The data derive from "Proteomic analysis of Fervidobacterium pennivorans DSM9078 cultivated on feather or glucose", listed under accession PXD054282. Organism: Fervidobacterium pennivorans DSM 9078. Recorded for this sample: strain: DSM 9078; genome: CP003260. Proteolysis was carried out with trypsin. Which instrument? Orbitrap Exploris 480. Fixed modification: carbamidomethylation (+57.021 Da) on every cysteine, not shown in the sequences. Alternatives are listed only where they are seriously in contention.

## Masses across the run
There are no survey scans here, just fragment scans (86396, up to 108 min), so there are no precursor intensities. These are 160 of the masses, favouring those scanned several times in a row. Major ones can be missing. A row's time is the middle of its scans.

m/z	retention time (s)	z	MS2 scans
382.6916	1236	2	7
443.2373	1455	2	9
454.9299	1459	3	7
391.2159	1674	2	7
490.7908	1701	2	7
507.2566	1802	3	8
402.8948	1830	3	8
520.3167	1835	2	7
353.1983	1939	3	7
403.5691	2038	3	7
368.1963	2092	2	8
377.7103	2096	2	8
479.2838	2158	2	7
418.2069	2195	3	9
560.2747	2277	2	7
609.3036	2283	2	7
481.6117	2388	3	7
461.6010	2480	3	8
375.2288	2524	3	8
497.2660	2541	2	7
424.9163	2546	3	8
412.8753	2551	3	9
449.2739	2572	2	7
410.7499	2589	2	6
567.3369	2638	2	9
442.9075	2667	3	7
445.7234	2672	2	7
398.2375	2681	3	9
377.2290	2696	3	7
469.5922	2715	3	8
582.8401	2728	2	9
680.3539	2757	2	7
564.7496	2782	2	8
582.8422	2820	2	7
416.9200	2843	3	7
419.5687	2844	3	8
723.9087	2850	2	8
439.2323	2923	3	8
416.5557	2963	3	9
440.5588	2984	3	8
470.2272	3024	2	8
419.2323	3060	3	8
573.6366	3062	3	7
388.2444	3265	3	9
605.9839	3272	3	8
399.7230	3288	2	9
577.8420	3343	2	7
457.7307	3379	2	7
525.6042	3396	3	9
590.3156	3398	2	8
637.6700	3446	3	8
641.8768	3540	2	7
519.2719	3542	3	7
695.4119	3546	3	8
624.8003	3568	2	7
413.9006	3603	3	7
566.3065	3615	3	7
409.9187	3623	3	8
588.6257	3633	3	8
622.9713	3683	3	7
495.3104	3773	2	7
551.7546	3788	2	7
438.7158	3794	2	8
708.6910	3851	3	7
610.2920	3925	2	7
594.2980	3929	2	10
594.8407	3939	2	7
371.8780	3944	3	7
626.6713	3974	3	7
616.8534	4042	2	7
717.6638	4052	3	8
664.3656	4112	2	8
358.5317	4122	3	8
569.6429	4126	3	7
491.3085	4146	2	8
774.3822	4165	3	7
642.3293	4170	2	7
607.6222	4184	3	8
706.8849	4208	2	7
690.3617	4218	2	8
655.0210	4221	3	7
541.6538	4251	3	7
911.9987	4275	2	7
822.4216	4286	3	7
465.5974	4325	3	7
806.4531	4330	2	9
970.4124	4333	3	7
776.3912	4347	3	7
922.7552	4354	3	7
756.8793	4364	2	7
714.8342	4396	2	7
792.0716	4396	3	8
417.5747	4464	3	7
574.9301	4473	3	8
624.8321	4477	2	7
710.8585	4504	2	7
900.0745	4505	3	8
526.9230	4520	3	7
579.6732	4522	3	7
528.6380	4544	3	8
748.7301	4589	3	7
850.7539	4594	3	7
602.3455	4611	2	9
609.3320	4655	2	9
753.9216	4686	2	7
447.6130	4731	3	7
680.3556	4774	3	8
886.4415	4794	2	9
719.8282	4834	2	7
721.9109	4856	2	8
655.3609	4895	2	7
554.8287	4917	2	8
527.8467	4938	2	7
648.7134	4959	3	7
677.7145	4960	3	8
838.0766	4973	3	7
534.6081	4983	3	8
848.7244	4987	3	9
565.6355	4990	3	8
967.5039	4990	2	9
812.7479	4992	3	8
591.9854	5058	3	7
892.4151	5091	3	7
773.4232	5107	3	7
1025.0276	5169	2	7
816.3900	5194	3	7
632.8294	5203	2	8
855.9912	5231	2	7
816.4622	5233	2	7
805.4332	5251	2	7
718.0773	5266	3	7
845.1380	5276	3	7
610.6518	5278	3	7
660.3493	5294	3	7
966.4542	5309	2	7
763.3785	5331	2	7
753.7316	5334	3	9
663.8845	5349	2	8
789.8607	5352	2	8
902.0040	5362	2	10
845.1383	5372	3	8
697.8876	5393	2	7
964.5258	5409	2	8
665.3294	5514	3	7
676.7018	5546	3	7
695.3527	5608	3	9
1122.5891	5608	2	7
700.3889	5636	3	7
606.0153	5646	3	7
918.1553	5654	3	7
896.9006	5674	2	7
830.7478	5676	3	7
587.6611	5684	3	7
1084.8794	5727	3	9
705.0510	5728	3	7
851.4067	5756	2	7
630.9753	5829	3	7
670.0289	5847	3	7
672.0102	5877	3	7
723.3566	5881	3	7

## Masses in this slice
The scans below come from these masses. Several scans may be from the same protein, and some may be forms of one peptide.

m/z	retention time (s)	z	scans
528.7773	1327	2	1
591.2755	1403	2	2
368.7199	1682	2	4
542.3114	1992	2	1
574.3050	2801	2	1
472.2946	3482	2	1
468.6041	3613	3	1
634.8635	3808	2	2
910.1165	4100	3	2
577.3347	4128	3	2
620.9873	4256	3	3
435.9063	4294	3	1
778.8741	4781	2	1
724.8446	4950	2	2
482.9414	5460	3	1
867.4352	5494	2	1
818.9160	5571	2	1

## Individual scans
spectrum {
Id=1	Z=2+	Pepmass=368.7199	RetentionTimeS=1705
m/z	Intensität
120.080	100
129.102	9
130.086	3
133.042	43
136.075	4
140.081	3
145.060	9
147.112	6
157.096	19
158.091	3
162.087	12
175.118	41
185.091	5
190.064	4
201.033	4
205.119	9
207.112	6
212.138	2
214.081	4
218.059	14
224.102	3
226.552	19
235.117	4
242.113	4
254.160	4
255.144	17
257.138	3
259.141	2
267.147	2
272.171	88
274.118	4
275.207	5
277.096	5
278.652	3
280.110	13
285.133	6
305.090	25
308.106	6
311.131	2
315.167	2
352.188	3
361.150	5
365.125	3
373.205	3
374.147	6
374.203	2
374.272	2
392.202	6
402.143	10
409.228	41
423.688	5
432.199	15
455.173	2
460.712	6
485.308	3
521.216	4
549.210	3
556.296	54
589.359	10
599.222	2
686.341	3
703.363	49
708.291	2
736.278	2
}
Proposed peptide: unidentified

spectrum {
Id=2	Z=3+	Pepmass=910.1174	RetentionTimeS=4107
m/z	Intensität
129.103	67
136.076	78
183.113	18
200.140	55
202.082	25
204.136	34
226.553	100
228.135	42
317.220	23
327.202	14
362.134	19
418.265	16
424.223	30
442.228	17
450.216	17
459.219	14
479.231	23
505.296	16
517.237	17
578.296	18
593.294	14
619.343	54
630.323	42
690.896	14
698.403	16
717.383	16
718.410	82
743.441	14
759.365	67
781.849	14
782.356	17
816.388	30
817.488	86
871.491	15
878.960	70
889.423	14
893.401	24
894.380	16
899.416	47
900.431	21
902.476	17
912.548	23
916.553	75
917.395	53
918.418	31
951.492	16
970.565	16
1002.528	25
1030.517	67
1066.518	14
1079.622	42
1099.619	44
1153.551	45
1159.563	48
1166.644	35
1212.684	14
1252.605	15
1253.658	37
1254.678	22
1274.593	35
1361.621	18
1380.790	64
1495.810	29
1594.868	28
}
Proposed peptide: none found

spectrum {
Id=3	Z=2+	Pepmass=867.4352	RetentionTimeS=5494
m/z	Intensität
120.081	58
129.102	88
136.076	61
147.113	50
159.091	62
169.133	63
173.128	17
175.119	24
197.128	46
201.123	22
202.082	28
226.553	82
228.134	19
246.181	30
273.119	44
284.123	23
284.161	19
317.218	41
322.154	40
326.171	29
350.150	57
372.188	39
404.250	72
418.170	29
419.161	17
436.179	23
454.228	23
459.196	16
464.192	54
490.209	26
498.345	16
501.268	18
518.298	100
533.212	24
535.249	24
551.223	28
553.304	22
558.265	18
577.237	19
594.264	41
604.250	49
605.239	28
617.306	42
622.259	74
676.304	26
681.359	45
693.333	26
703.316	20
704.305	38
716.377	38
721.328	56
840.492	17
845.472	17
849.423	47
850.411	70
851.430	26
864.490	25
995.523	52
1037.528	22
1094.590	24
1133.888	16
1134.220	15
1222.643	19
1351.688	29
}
Proposed peptide: no confident match

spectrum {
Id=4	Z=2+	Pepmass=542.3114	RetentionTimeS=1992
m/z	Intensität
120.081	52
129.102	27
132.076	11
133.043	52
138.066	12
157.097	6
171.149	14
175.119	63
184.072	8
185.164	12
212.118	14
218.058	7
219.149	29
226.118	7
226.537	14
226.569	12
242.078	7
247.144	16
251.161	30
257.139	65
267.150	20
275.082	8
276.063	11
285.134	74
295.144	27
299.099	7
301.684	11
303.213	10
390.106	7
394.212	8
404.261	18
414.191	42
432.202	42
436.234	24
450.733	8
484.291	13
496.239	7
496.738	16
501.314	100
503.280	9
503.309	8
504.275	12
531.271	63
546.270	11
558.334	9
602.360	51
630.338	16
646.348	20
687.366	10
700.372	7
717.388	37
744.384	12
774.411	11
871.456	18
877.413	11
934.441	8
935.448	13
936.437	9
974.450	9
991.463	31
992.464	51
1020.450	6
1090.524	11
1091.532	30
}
Proposed peptide: no reliable match
Seems to contain ions of: HFFVVGGCDTPTKR (3+, m/z 540.93): y1 = 175.119 | b2 = 285.134 | y2 = 303.213 | y3 = 404.261 | b3 = 432.202 | y4 = 501.314 | b4 = 531.271 | y5 = 602.360 | b5 = 630.338 | b6 = 687.366 | y6 = 717.388 | b7 = 744.384 | y8 = 934.441 | y9 = 991.463 | y10 = 1090.524

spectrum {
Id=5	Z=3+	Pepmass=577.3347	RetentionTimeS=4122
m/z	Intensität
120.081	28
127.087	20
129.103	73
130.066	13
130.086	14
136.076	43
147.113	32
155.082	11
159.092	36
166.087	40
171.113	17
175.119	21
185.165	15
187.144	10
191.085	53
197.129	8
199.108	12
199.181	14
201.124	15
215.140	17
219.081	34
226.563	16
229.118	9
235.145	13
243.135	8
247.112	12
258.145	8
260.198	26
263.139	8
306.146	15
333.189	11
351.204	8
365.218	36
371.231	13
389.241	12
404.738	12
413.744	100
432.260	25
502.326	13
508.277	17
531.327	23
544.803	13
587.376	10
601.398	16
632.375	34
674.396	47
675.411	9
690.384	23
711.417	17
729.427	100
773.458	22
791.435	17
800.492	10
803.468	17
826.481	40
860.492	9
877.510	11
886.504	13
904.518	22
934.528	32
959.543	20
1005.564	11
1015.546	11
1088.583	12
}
Proposed peptide: LGYKIDITPPTVVTGR
Posterior probability: 0.99
Source protein: Inhibitor of MCP methylation, CheC (Ferpe_1040, H9UCA4)
Marked peaks: imm. Y = 136.076 | b2 = 171.113 | y1 = 175.119 | int. VTG = 258.145 | y3 = 333.189 | y7 2+ = 365.218 | y8-H2O 2+ = 404.738 | y8 2+ = 413.744 | y4 = 432.260 | y5 = 531.327 | y6 = 632.375 | b6 = 690.384 | y7-H2O = 711.417 | y7 = 729.427 | b7 = 803.468 | y8 = 826.481 | b8-H2O = 886.504 | b8 = 904.518

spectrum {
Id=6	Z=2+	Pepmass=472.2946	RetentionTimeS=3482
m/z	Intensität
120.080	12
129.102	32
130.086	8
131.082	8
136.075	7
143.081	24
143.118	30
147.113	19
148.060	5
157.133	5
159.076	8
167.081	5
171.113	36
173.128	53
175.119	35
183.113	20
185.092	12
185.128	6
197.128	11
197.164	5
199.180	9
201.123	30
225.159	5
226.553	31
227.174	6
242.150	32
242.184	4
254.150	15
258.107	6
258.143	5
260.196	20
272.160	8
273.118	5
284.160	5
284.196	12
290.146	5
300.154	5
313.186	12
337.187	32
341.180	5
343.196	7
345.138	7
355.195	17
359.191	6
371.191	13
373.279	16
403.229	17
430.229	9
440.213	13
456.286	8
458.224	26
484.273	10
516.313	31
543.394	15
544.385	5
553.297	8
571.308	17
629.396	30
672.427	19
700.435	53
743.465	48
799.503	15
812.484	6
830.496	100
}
Proposed peptide: ISAEGLIIK
Posterior probability: 0.99
Source protein: Inhibitor of MCP methylation, CheC (Ferpe_1040, H9UCA4)
Marked peaks: y1-H2O = 129.102 | y1-NH3 = 130.086 | int. SA-CO = 131.082 | int. GL-CO = 143.118 | y1 = 147.113 | int. SA = 159.076 | int. GL = 171.113 | a2 = 173.128 | b2-H2O = 183.113 | int. LI-CO = 199.180 | b2 = 201.123 | int. LI = 227.174 | y2-H2O = 242.184 | b3-H2O = 254.150 | int. AEG = 258.107 | y2 = 260.196 | b3 = 272.160 | int. GLI = 284.196 | int. EGL = 300.154 | int. SAEG = 345.138 | int. AEGL = 371.191 | y3 = 373.279 | a5 = 430.229 | b5-H2O = 440.213 | b5 = 458.224 | b6-H2O = 553.297 | b6 = 571.308 | y6 = 672.427 | y7 = 743.465 | y8-H2O = 812.484 | y8 = 830.496
Likely interfering peptide: AAVAIILDR (2+, m/z 471.29): b2 = 143.081 | y1 = 175.119 | b3 = 242.150 | y2 = 290.146 | b4 = 313.186 | y3 = 403.229 | y4 = 516.313 | y5 = 629.396 | y6 = 700.435 | y7 = 799.503

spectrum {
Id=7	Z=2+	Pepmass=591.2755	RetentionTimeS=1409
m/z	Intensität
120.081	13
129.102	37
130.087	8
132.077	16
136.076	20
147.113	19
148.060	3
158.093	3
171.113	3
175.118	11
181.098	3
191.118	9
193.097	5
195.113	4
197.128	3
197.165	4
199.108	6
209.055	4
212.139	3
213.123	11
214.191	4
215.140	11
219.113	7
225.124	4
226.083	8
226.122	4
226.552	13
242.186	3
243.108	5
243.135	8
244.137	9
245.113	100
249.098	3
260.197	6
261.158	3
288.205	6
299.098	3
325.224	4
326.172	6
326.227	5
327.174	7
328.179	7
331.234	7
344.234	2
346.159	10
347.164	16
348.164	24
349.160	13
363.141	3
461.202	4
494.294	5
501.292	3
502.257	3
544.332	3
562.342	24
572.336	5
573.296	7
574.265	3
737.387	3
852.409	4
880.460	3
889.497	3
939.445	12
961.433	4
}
Proposed peptide: NQSDNEYAIK
Posterior probability: 0.99
Source protein: SnoaL-like domain-containing protein (Ferpe_1064, H9UCC8)
Marked peaks: y1-H2O = 129.102 | y1-NH3 = 130.087 | imm. Y = 136.076 | y1 = 147.113 | b2-NH3 = 226.083 | y2-H2O = 242.186 | b2 = 243.108 | y2 = 260.197 | y3 = 331.234 | y4 = 494.294 | y6 = 737.387 | y7 = 852.409 | y8 = 939.445

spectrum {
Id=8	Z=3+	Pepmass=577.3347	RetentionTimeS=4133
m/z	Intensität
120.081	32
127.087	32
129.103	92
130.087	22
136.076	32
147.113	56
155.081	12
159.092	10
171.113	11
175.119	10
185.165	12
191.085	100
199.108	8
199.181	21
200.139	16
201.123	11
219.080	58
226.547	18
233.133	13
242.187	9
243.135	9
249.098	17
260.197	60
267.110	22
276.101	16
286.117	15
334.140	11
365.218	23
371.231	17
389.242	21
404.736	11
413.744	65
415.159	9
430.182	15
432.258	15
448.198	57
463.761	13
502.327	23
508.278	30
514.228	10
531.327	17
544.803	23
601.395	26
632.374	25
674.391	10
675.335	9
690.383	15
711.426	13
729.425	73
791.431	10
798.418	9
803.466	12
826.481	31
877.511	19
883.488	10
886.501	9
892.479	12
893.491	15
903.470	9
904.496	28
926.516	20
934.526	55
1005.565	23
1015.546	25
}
Same precursor as scan 5 and at about the same time. Recurring here: that scan's y1, y4, y5, y6, y7, y7 2+, y8 and y8 2+.
Proposed peptide: LGYKIDITPPTVVTGR
Posterior probability: 0.99
Source protein: Inhibitor of MCP methylation, CheC (Ferpe_1040, H9UCA4)
Marked peaks: imm. Y = 136.076 | b2 = 171.113 | y1 = 175.119 | y7 2+ = 365.218 | y8-H2O 2+ = 404.736 | y8 2+ = 413.744 | y4 = 432.258 | y5 = 531.327 | y6 = 632.374 | b6 = 690.383 | y7 = 729.425 | b7 = 803.466 | y8 = 826.481 | b8-H2O = 886.501

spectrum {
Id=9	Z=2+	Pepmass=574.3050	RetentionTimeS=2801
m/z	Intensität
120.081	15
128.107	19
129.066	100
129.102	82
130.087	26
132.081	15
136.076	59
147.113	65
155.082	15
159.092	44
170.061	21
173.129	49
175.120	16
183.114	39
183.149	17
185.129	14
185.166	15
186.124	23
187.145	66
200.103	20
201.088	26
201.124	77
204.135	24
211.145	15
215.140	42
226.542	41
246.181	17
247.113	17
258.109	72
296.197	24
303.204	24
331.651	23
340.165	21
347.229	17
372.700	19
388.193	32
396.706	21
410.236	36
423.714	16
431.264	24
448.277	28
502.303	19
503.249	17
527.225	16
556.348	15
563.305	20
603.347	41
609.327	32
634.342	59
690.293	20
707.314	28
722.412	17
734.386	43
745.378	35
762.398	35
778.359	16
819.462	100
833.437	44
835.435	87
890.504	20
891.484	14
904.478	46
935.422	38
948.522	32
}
Proposed peptide: unknown
Seems to contain ions of: VTITMTAGAVGK (2+, m/z 574.82): y1 = 147.113 | b2 = 201.124 | y2 = 204.135 | y3 = 303.204 | y5 = 431.264 | y7 = 603.347 | y8 = 734.386 | y9 = 835.435 | y10 = 948.522

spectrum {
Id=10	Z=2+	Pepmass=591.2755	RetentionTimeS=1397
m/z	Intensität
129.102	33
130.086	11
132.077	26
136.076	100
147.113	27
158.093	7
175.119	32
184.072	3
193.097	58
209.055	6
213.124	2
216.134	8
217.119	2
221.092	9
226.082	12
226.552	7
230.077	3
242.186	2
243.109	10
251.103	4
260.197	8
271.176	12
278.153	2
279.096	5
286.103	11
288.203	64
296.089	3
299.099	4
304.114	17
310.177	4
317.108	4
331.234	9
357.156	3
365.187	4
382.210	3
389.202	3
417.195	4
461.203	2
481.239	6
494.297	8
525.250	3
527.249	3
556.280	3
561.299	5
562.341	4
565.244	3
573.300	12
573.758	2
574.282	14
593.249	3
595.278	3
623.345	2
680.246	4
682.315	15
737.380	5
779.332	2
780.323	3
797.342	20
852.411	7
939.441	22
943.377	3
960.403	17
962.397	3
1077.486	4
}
Same precursor as scan 7 and at about the same time. The peaks in common include scan 7's b2, y1, y2, y3, y4, y6, y7 and y8.
Proposed peptide: NQSDNEYAIK
Posterior probability: 0.99
Source protein: SnoaL-like domain-containing protein (Ferpe_1064, H9UCC8)
Marked peaks: y1-H2O = 129.102 | y1-NH3 = 130.086 | imm. Y = 136.076 | y1 = 147.113 | b2-NH3 = 226.082 | y2-H2O = 242.186 | b2 = 243.109 | y2 = 260.197 | int. SDN-H2O = 299.099 | int. SDN = 317.108 | y3 = 331.234 | y4 = 494.297 | y9-H2O 2+ = 525.250 | y5 = 623.345 | y6 = 737.380 | y7 = 852.411 | y8 = 939.441

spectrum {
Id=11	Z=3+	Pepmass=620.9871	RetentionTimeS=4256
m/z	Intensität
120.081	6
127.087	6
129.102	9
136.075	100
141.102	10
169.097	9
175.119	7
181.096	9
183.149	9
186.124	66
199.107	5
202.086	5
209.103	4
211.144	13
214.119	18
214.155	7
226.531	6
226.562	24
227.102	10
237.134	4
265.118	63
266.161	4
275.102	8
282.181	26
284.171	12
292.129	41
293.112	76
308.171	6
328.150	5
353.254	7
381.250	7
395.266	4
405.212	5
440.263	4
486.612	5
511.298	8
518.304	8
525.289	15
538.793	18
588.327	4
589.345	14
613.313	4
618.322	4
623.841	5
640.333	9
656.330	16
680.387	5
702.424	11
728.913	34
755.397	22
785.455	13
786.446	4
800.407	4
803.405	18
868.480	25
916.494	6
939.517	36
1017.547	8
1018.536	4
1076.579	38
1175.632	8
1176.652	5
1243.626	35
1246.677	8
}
Proposed peptide: none found
Seems to contain ions of: YELPLAVHAIVMGGHVR (3+, m/z 621.34): y1 = 175.119 | b2 = 293.112 | y5 = 525.289 | y6 = 656.330 | y7 = 755.397 | y8 = 868.480 | y9 = 939.517 | y10 = 1076.579 | y12 = 1246.677

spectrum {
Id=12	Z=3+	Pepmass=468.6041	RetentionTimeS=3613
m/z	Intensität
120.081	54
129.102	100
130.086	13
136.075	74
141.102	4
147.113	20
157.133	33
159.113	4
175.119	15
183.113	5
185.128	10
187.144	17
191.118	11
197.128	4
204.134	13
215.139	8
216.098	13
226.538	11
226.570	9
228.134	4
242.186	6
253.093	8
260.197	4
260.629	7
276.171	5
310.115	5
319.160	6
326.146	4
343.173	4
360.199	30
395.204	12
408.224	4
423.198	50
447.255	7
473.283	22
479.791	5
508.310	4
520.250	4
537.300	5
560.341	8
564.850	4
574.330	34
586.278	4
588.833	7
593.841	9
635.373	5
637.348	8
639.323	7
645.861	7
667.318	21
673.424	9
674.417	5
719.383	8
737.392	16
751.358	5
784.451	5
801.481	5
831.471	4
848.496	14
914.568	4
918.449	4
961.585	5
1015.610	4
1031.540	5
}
Proposed peptide: INTNIGFRDIIK
Posterior probability: 0.98
Source protein: AP superfamily protein (Ferpe_0981, H9UC48)
Marked peaks: imm. F = 120.081 | y1-H2O = 129.102 | y1-NH3 = 130.086 | y1 = 147.113 | y3 2+ = 187.144 | b2 = 228.134 | y2-H2O = 242.186 | y2 = 260.197 | y11-NH3 2+ = 637.348 | y11 2+ = 645.861 | y7-NH3 = 831.471 | y7 = 848.496 | y8 = 961.585
Likely interfering peptide: FKITLQLLKDGK (3+, m/z 468.63): y2 = 204.134 | b2 = 276.171 | y3 = 319.160 | y4 = 447.255 | y5 = 560.341 | y6 = 673.424 | y7 = 801.481 | y8 = 914.568 | y9 = 1015.610

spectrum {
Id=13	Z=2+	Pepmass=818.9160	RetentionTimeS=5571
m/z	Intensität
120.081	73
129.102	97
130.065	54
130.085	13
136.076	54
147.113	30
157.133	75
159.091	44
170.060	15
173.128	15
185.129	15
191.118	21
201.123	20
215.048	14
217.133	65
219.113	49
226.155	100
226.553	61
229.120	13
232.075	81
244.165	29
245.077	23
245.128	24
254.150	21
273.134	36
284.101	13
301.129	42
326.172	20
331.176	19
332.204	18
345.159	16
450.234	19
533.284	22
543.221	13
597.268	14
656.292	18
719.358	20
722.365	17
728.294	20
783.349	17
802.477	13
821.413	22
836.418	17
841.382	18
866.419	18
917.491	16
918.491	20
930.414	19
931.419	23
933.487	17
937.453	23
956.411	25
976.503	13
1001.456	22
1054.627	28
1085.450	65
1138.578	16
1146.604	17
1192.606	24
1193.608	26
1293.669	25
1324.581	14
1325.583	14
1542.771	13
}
Proposed peptide: ACIFDLDGVIVDTAK
Posterior probability: 0.90
Source protein: Beta-phosphoglucomutase (Ferpe_1598, H9UDR4)
Marked peaks: imm. F = 120.081 | y1-H2O = 129.102 | y1-NH3 = 130.085 | y1 = 147.113 | y2-NH3 = 201.123 | b2 = 232.075 | b3 = 345.159 | y8 = 802.477 | y9 = 917.491

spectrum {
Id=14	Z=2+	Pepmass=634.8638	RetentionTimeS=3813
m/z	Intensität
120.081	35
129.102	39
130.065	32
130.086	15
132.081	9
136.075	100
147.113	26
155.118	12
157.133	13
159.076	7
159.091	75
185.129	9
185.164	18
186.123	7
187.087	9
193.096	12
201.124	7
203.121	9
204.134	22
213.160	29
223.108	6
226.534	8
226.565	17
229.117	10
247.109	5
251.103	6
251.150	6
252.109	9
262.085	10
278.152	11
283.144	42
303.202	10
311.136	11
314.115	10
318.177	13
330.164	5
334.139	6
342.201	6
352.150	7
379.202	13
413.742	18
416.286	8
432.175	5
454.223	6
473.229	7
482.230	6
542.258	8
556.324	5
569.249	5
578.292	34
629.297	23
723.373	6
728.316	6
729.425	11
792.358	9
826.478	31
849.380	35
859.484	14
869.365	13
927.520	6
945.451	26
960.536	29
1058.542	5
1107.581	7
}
Relative to scan 5, this peptide measures about 461.27 Da lighter. The peaks in common include that scan's y7, y8 and y8 2+. Moved by the same mass: that scan's b6 to 229.117 (b2 here), b7 to 342.201 (b3 here).
Proposed peptide: IDITPPTVVTGR
Posterior probability: 0.65
Competing matches: none of these 0.35
Source protein: Inhibitor of MCP methylation, CheC (Ferpe_1040, H9UCA4), if the peptide is right
Marked peaks: a2 = 201.124 | b2 = 229.117 | b3 = 342.201 | y8 2+ = 413.742 | y7 = 729.425 | y8 = 826.478 | y9 = 927.520
Likely interfering peptide: VMNHSWGGWGYSYTMK (3+, m/z 635.28): y1 = 147.113 | y2 = 278.152 | y3 = 379.202 | b5 = 569.249 | y5 = 629.297 | y6 = 792.358 | y7 = 849.380 | b8 = 869.365

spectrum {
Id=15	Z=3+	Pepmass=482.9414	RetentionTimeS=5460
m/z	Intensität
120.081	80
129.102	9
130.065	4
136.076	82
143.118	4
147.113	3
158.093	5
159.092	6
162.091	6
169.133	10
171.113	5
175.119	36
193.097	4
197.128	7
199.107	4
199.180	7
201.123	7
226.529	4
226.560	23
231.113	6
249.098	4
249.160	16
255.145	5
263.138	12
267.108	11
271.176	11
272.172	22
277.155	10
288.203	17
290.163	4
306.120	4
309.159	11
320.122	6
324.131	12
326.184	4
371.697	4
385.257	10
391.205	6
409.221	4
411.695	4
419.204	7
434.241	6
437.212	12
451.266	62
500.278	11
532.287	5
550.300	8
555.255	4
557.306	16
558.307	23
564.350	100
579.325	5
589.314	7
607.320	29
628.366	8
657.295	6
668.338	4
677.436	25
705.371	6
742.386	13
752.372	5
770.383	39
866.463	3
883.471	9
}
Proposed peptide: EHGLLGYILYLR
Posterior probability: 0.99
Source protein: AP superfamily protein (Ferpe_0981, H9UC48)
Marked peaks: imm. Y = 136.076 | int. GL-CO = 143.118 | y1-NH3 = 158.093 | int. GL = 171.113 | y1 = 175.119 | b2-H2O = 249.098 | int. YI-CO = 249.160 | b2 = 267.108 | y2-NH3 = 271.176 | int. YI = 277.155 | y2 = 288.203 | b3-H2O = 306.120 | b3 = 324.131 | a4 = 409.221 | b4-H2O = 419.204 | y3-NH3 = 434.241 | b4 = 437.212 | y3 = 451.266 | b5-H2O = 532.287 | b5 = 550.300 | y4 = 564.350 | a6 = 579.325 | b6-H2O = 589.314 | b6 = 607.320 | y5 = 677.436 | a7 = 742.386 | b7-H2O = 752.372 | b7 = 770.383 | b8 = 883.471

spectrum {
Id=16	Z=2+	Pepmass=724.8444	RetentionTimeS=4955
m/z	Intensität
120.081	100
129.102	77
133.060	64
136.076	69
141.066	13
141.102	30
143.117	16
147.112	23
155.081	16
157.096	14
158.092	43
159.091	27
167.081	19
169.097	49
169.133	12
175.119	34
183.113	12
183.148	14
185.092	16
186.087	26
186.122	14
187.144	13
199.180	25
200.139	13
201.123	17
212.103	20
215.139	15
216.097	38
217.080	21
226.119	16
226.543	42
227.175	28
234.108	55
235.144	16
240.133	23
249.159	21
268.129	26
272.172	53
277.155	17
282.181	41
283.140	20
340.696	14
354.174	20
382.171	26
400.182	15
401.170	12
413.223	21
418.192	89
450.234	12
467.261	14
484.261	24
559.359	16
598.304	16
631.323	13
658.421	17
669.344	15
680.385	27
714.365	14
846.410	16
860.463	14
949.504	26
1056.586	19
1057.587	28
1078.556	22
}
Proposed peptide: none found

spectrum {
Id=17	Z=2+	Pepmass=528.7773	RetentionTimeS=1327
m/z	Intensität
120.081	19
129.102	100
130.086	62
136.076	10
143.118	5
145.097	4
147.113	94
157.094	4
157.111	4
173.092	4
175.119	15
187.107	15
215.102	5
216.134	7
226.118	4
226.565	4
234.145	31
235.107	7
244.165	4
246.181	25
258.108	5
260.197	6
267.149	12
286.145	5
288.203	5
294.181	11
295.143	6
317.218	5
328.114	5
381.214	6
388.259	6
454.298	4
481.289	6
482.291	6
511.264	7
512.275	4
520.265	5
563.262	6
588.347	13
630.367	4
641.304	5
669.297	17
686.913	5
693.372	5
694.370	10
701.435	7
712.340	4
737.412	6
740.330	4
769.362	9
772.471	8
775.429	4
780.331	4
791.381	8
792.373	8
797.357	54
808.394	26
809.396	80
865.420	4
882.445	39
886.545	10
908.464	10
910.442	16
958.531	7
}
Proposed peptide: no peptide assigned

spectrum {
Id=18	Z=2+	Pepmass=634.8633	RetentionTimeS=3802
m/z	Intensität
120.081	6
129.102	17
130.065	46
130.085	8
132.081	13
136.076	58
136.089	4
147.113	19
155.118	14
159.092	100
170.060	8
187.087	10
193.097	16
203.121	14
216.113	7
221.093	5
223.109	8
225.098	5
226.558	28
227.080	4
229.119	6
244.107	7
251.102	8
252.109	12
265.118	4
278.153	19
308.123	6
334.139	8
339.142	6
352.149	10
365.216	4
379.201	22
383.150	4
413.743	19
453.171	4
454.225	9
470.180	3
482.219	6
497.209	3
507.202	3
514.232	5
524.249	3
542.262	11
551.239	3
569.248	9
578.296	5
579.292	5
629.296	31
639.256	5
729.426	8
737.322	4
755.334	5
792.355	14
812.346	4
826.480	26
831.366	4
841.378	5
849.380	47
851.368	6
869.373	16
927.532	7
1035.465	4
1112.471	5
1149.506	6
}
Against scan 5, the neutral mass is about 461.27 Da lighter. Recurring here: scan 5's y7, y7 2+, y8 and y8 2+. Moved by the same mass: scan 5's b6 to 229.119 (b2 here).
Proposed peptide: IDITPPTVVTGR
Posterior probability: 0.60
Competing matches: none of these 0.40
Source protein: Inhibitor of MCP methylation, CheC (Ferpe_1040, H9UCA4), if the peptide is right
Marked peaks: b2 = 229.119 | y7 2+ = 365.216 | y8 2+ = 413.743 | y7 = 729.426 | y8 = 826.480 | y9 = 927.532
Likely interfering peptide: VMNHSWGGWGYSYTMK (3+, m/z 635.28): y1 = 147.113 | y2 = 278.153 | y3 = 379.201 | b4 = 482.219 | y4 = 542.262 | b5 = 569.248 | y5 = 629.296 | b6 = 755.334 | y6 = 792.355 | y7 = 849.380 | b8 = 869.373 | y8 = 1035.465 | b10 = 1112.471 | y10 = 1149.506

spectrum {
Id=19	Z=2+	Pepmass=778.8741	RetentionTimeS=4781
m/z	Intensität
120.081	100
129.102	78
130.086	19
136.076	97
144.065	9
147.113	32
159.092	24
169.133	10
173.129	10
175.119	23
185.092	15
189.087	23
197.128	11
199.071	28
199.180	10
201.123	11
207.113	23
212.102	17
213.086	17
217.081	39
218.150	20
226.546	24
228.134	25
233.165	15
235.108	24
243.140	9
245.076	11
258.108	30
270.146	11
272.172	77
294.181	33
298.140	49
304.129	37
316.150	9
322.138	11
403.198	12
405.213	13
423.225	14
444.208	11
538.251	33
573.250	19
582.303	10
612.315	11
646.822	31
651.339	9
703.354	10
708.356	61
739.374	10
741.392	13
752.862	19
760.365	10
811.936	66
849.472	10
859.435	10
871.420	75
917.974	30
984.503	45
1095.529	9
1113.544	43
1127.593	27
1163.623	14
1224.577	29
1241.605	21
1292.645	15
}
Proposed peptide: DTVQEIYGIDEFK
Posterior probability: 0.99
Source protein: SnoaL-like domain-containing protein (Ferpe_1064, H9UCC8)
Marked peaks: imm. F = 120.081 | y1-H2O = 129.102 | y1-NH3 = 130.086 | imm. Y = 136.076 | y1 = 147.113 | int. TV-CO = 173.129 | a2 = 189.087 | b2-H2O = 199.071 | int. TV = 201.123 | b2 = 217.081 | int. VQ = 228.134 | int. DE = 245.076 | int. QE = 258.108 | y2 = 294.181 | b3-H2O = 298.140 | b3 = 316.150 | y3-H2O = 405.213 | y3 = 423.225 | b4 = 444.208 | y4 = 538.251 | b5 = 573.250 | y5 = 651.339 | y6 = 708.356 | y7 = 871.420 | y8 = 984.503 | y9-H2O = 1095.529 | y9 = 1113.544 | y10-NH3 = 1224.577 | y10 = 1241.605

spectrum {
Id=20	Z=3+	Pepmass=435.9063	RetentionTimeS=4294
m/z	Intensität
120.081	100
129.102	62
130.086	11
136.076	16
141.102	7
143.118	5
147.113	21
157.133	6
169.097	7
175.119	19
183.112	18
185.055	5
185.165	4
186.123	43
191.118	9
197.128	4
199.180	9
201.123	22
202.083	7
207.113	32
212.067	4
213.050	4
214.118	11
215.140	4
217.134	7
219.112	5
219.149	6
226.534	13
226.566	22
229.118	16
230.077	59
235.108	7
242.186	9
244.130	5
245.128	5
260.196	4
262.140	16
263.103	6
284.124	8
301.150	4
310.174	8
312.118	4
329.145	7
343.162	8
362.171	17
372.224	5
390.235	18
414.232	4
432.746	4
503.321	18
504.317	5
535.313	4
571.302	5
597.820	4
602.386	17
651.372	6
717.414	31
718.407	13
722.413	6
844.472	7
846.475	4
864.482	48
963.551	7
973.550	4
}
Proposed peptide: LDNVFDVLKDK
Posterior probability: 0.99
Source protein: AP superfamily protein (Ferpe_0981, H9UC48)
Marked peaks: imm. F = 120.081 | y1-H2O = 129.102 | y1-NH3 = 130.086 | y1 = 147.113 | int. NV-CO = 186.123 | a2 = 201.123 | int. DN-CO = 202.083 | int. NV = 214.118 | b2 = 229.118 | int. DN = 230.077 | int. FD-CO = 235.108 | int. LK = 242.186 | y2-H2O = 244.130 | y2 = 262.140 | int. FD = 263.103 | int. DNV = 329.145 | b3 = 343.162 | int. VFD = 362.171 | y3-H2O = 372.224 | y3 = 390.235 | y7 2+ = 432.746 | y4 = 503.321 | b10-H2O 2+ = 571.302 | y5 = 602.386 | y6 = 717.414 | y7-H2O = 846.475 | y7 = 864.482 | y8 = 963.551

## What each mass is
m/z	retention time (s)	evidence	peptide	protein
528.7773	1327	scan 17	no label	-
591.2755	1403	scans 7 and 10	NQSDNEYAIK	SnoaL-like domain-containing protein (H9UCC8)
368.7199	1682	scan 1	no label	-
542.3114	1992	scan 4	no label	-
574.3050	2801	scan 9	no label	-
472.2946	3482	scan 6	ISAEGLIIK	Inhibitor of MCP methylation, CheC (H9UCA4)
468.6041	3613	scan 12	INTNIGFRDIIK	AP superfamily protein (H9UC48)
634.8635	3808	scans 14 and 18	IDITPPTVVTGR (uncertain)	Inhibitor of MCP methylation, CheC (H9UCA4), if the peptide is right
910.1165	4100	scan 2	no label	-
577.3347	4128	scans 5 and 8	LGYKIDITPPTVVTGR	Inhibitor of MCP methylation, CheC (H9UCA4)
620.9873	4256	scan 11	no label	-
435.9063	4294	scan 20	LDNVFDVLKDK	AP superfamily protein (H9UC48)
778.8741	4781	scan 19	DTVQEIYGIDEFK	SnoaL-like domain-containing protein (H9UCC8)
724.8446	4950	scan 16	no label	-
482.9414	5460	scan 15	EHGLLGYILYLR	AP superfamily protein (H9UC48)
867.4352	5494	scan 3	no label	-
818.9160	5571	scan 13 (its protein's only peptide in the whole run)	ACIFDLDGVIVDTAK	Beta-phosphoglucomutase (H9UDR4) (rests on one peptide)

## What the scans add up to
- Scans 5, 6 and 8: 2 peptides of Inhibitor of MCP methylation, CheC (Ferpe_1040, H9UCA4). These scans cover residues 107-122 and 126-134 of its 155 residues. Scans 14 and 18 may belong here too.
- Scans 7, 10 and 19: 2 peptides of SnoaL-like domain-containing protein (Ferpe_1064, H9UCC8). These scans cover residues 6-15 and 51-63 of its 155 residues.
- Scans 12, 15 and 20: 3 peptides of AP superfamily protein (Ferpe_0981, H9UC48). These scans cover residues 68-79, 103-114 and 146-156 of its 391 residues.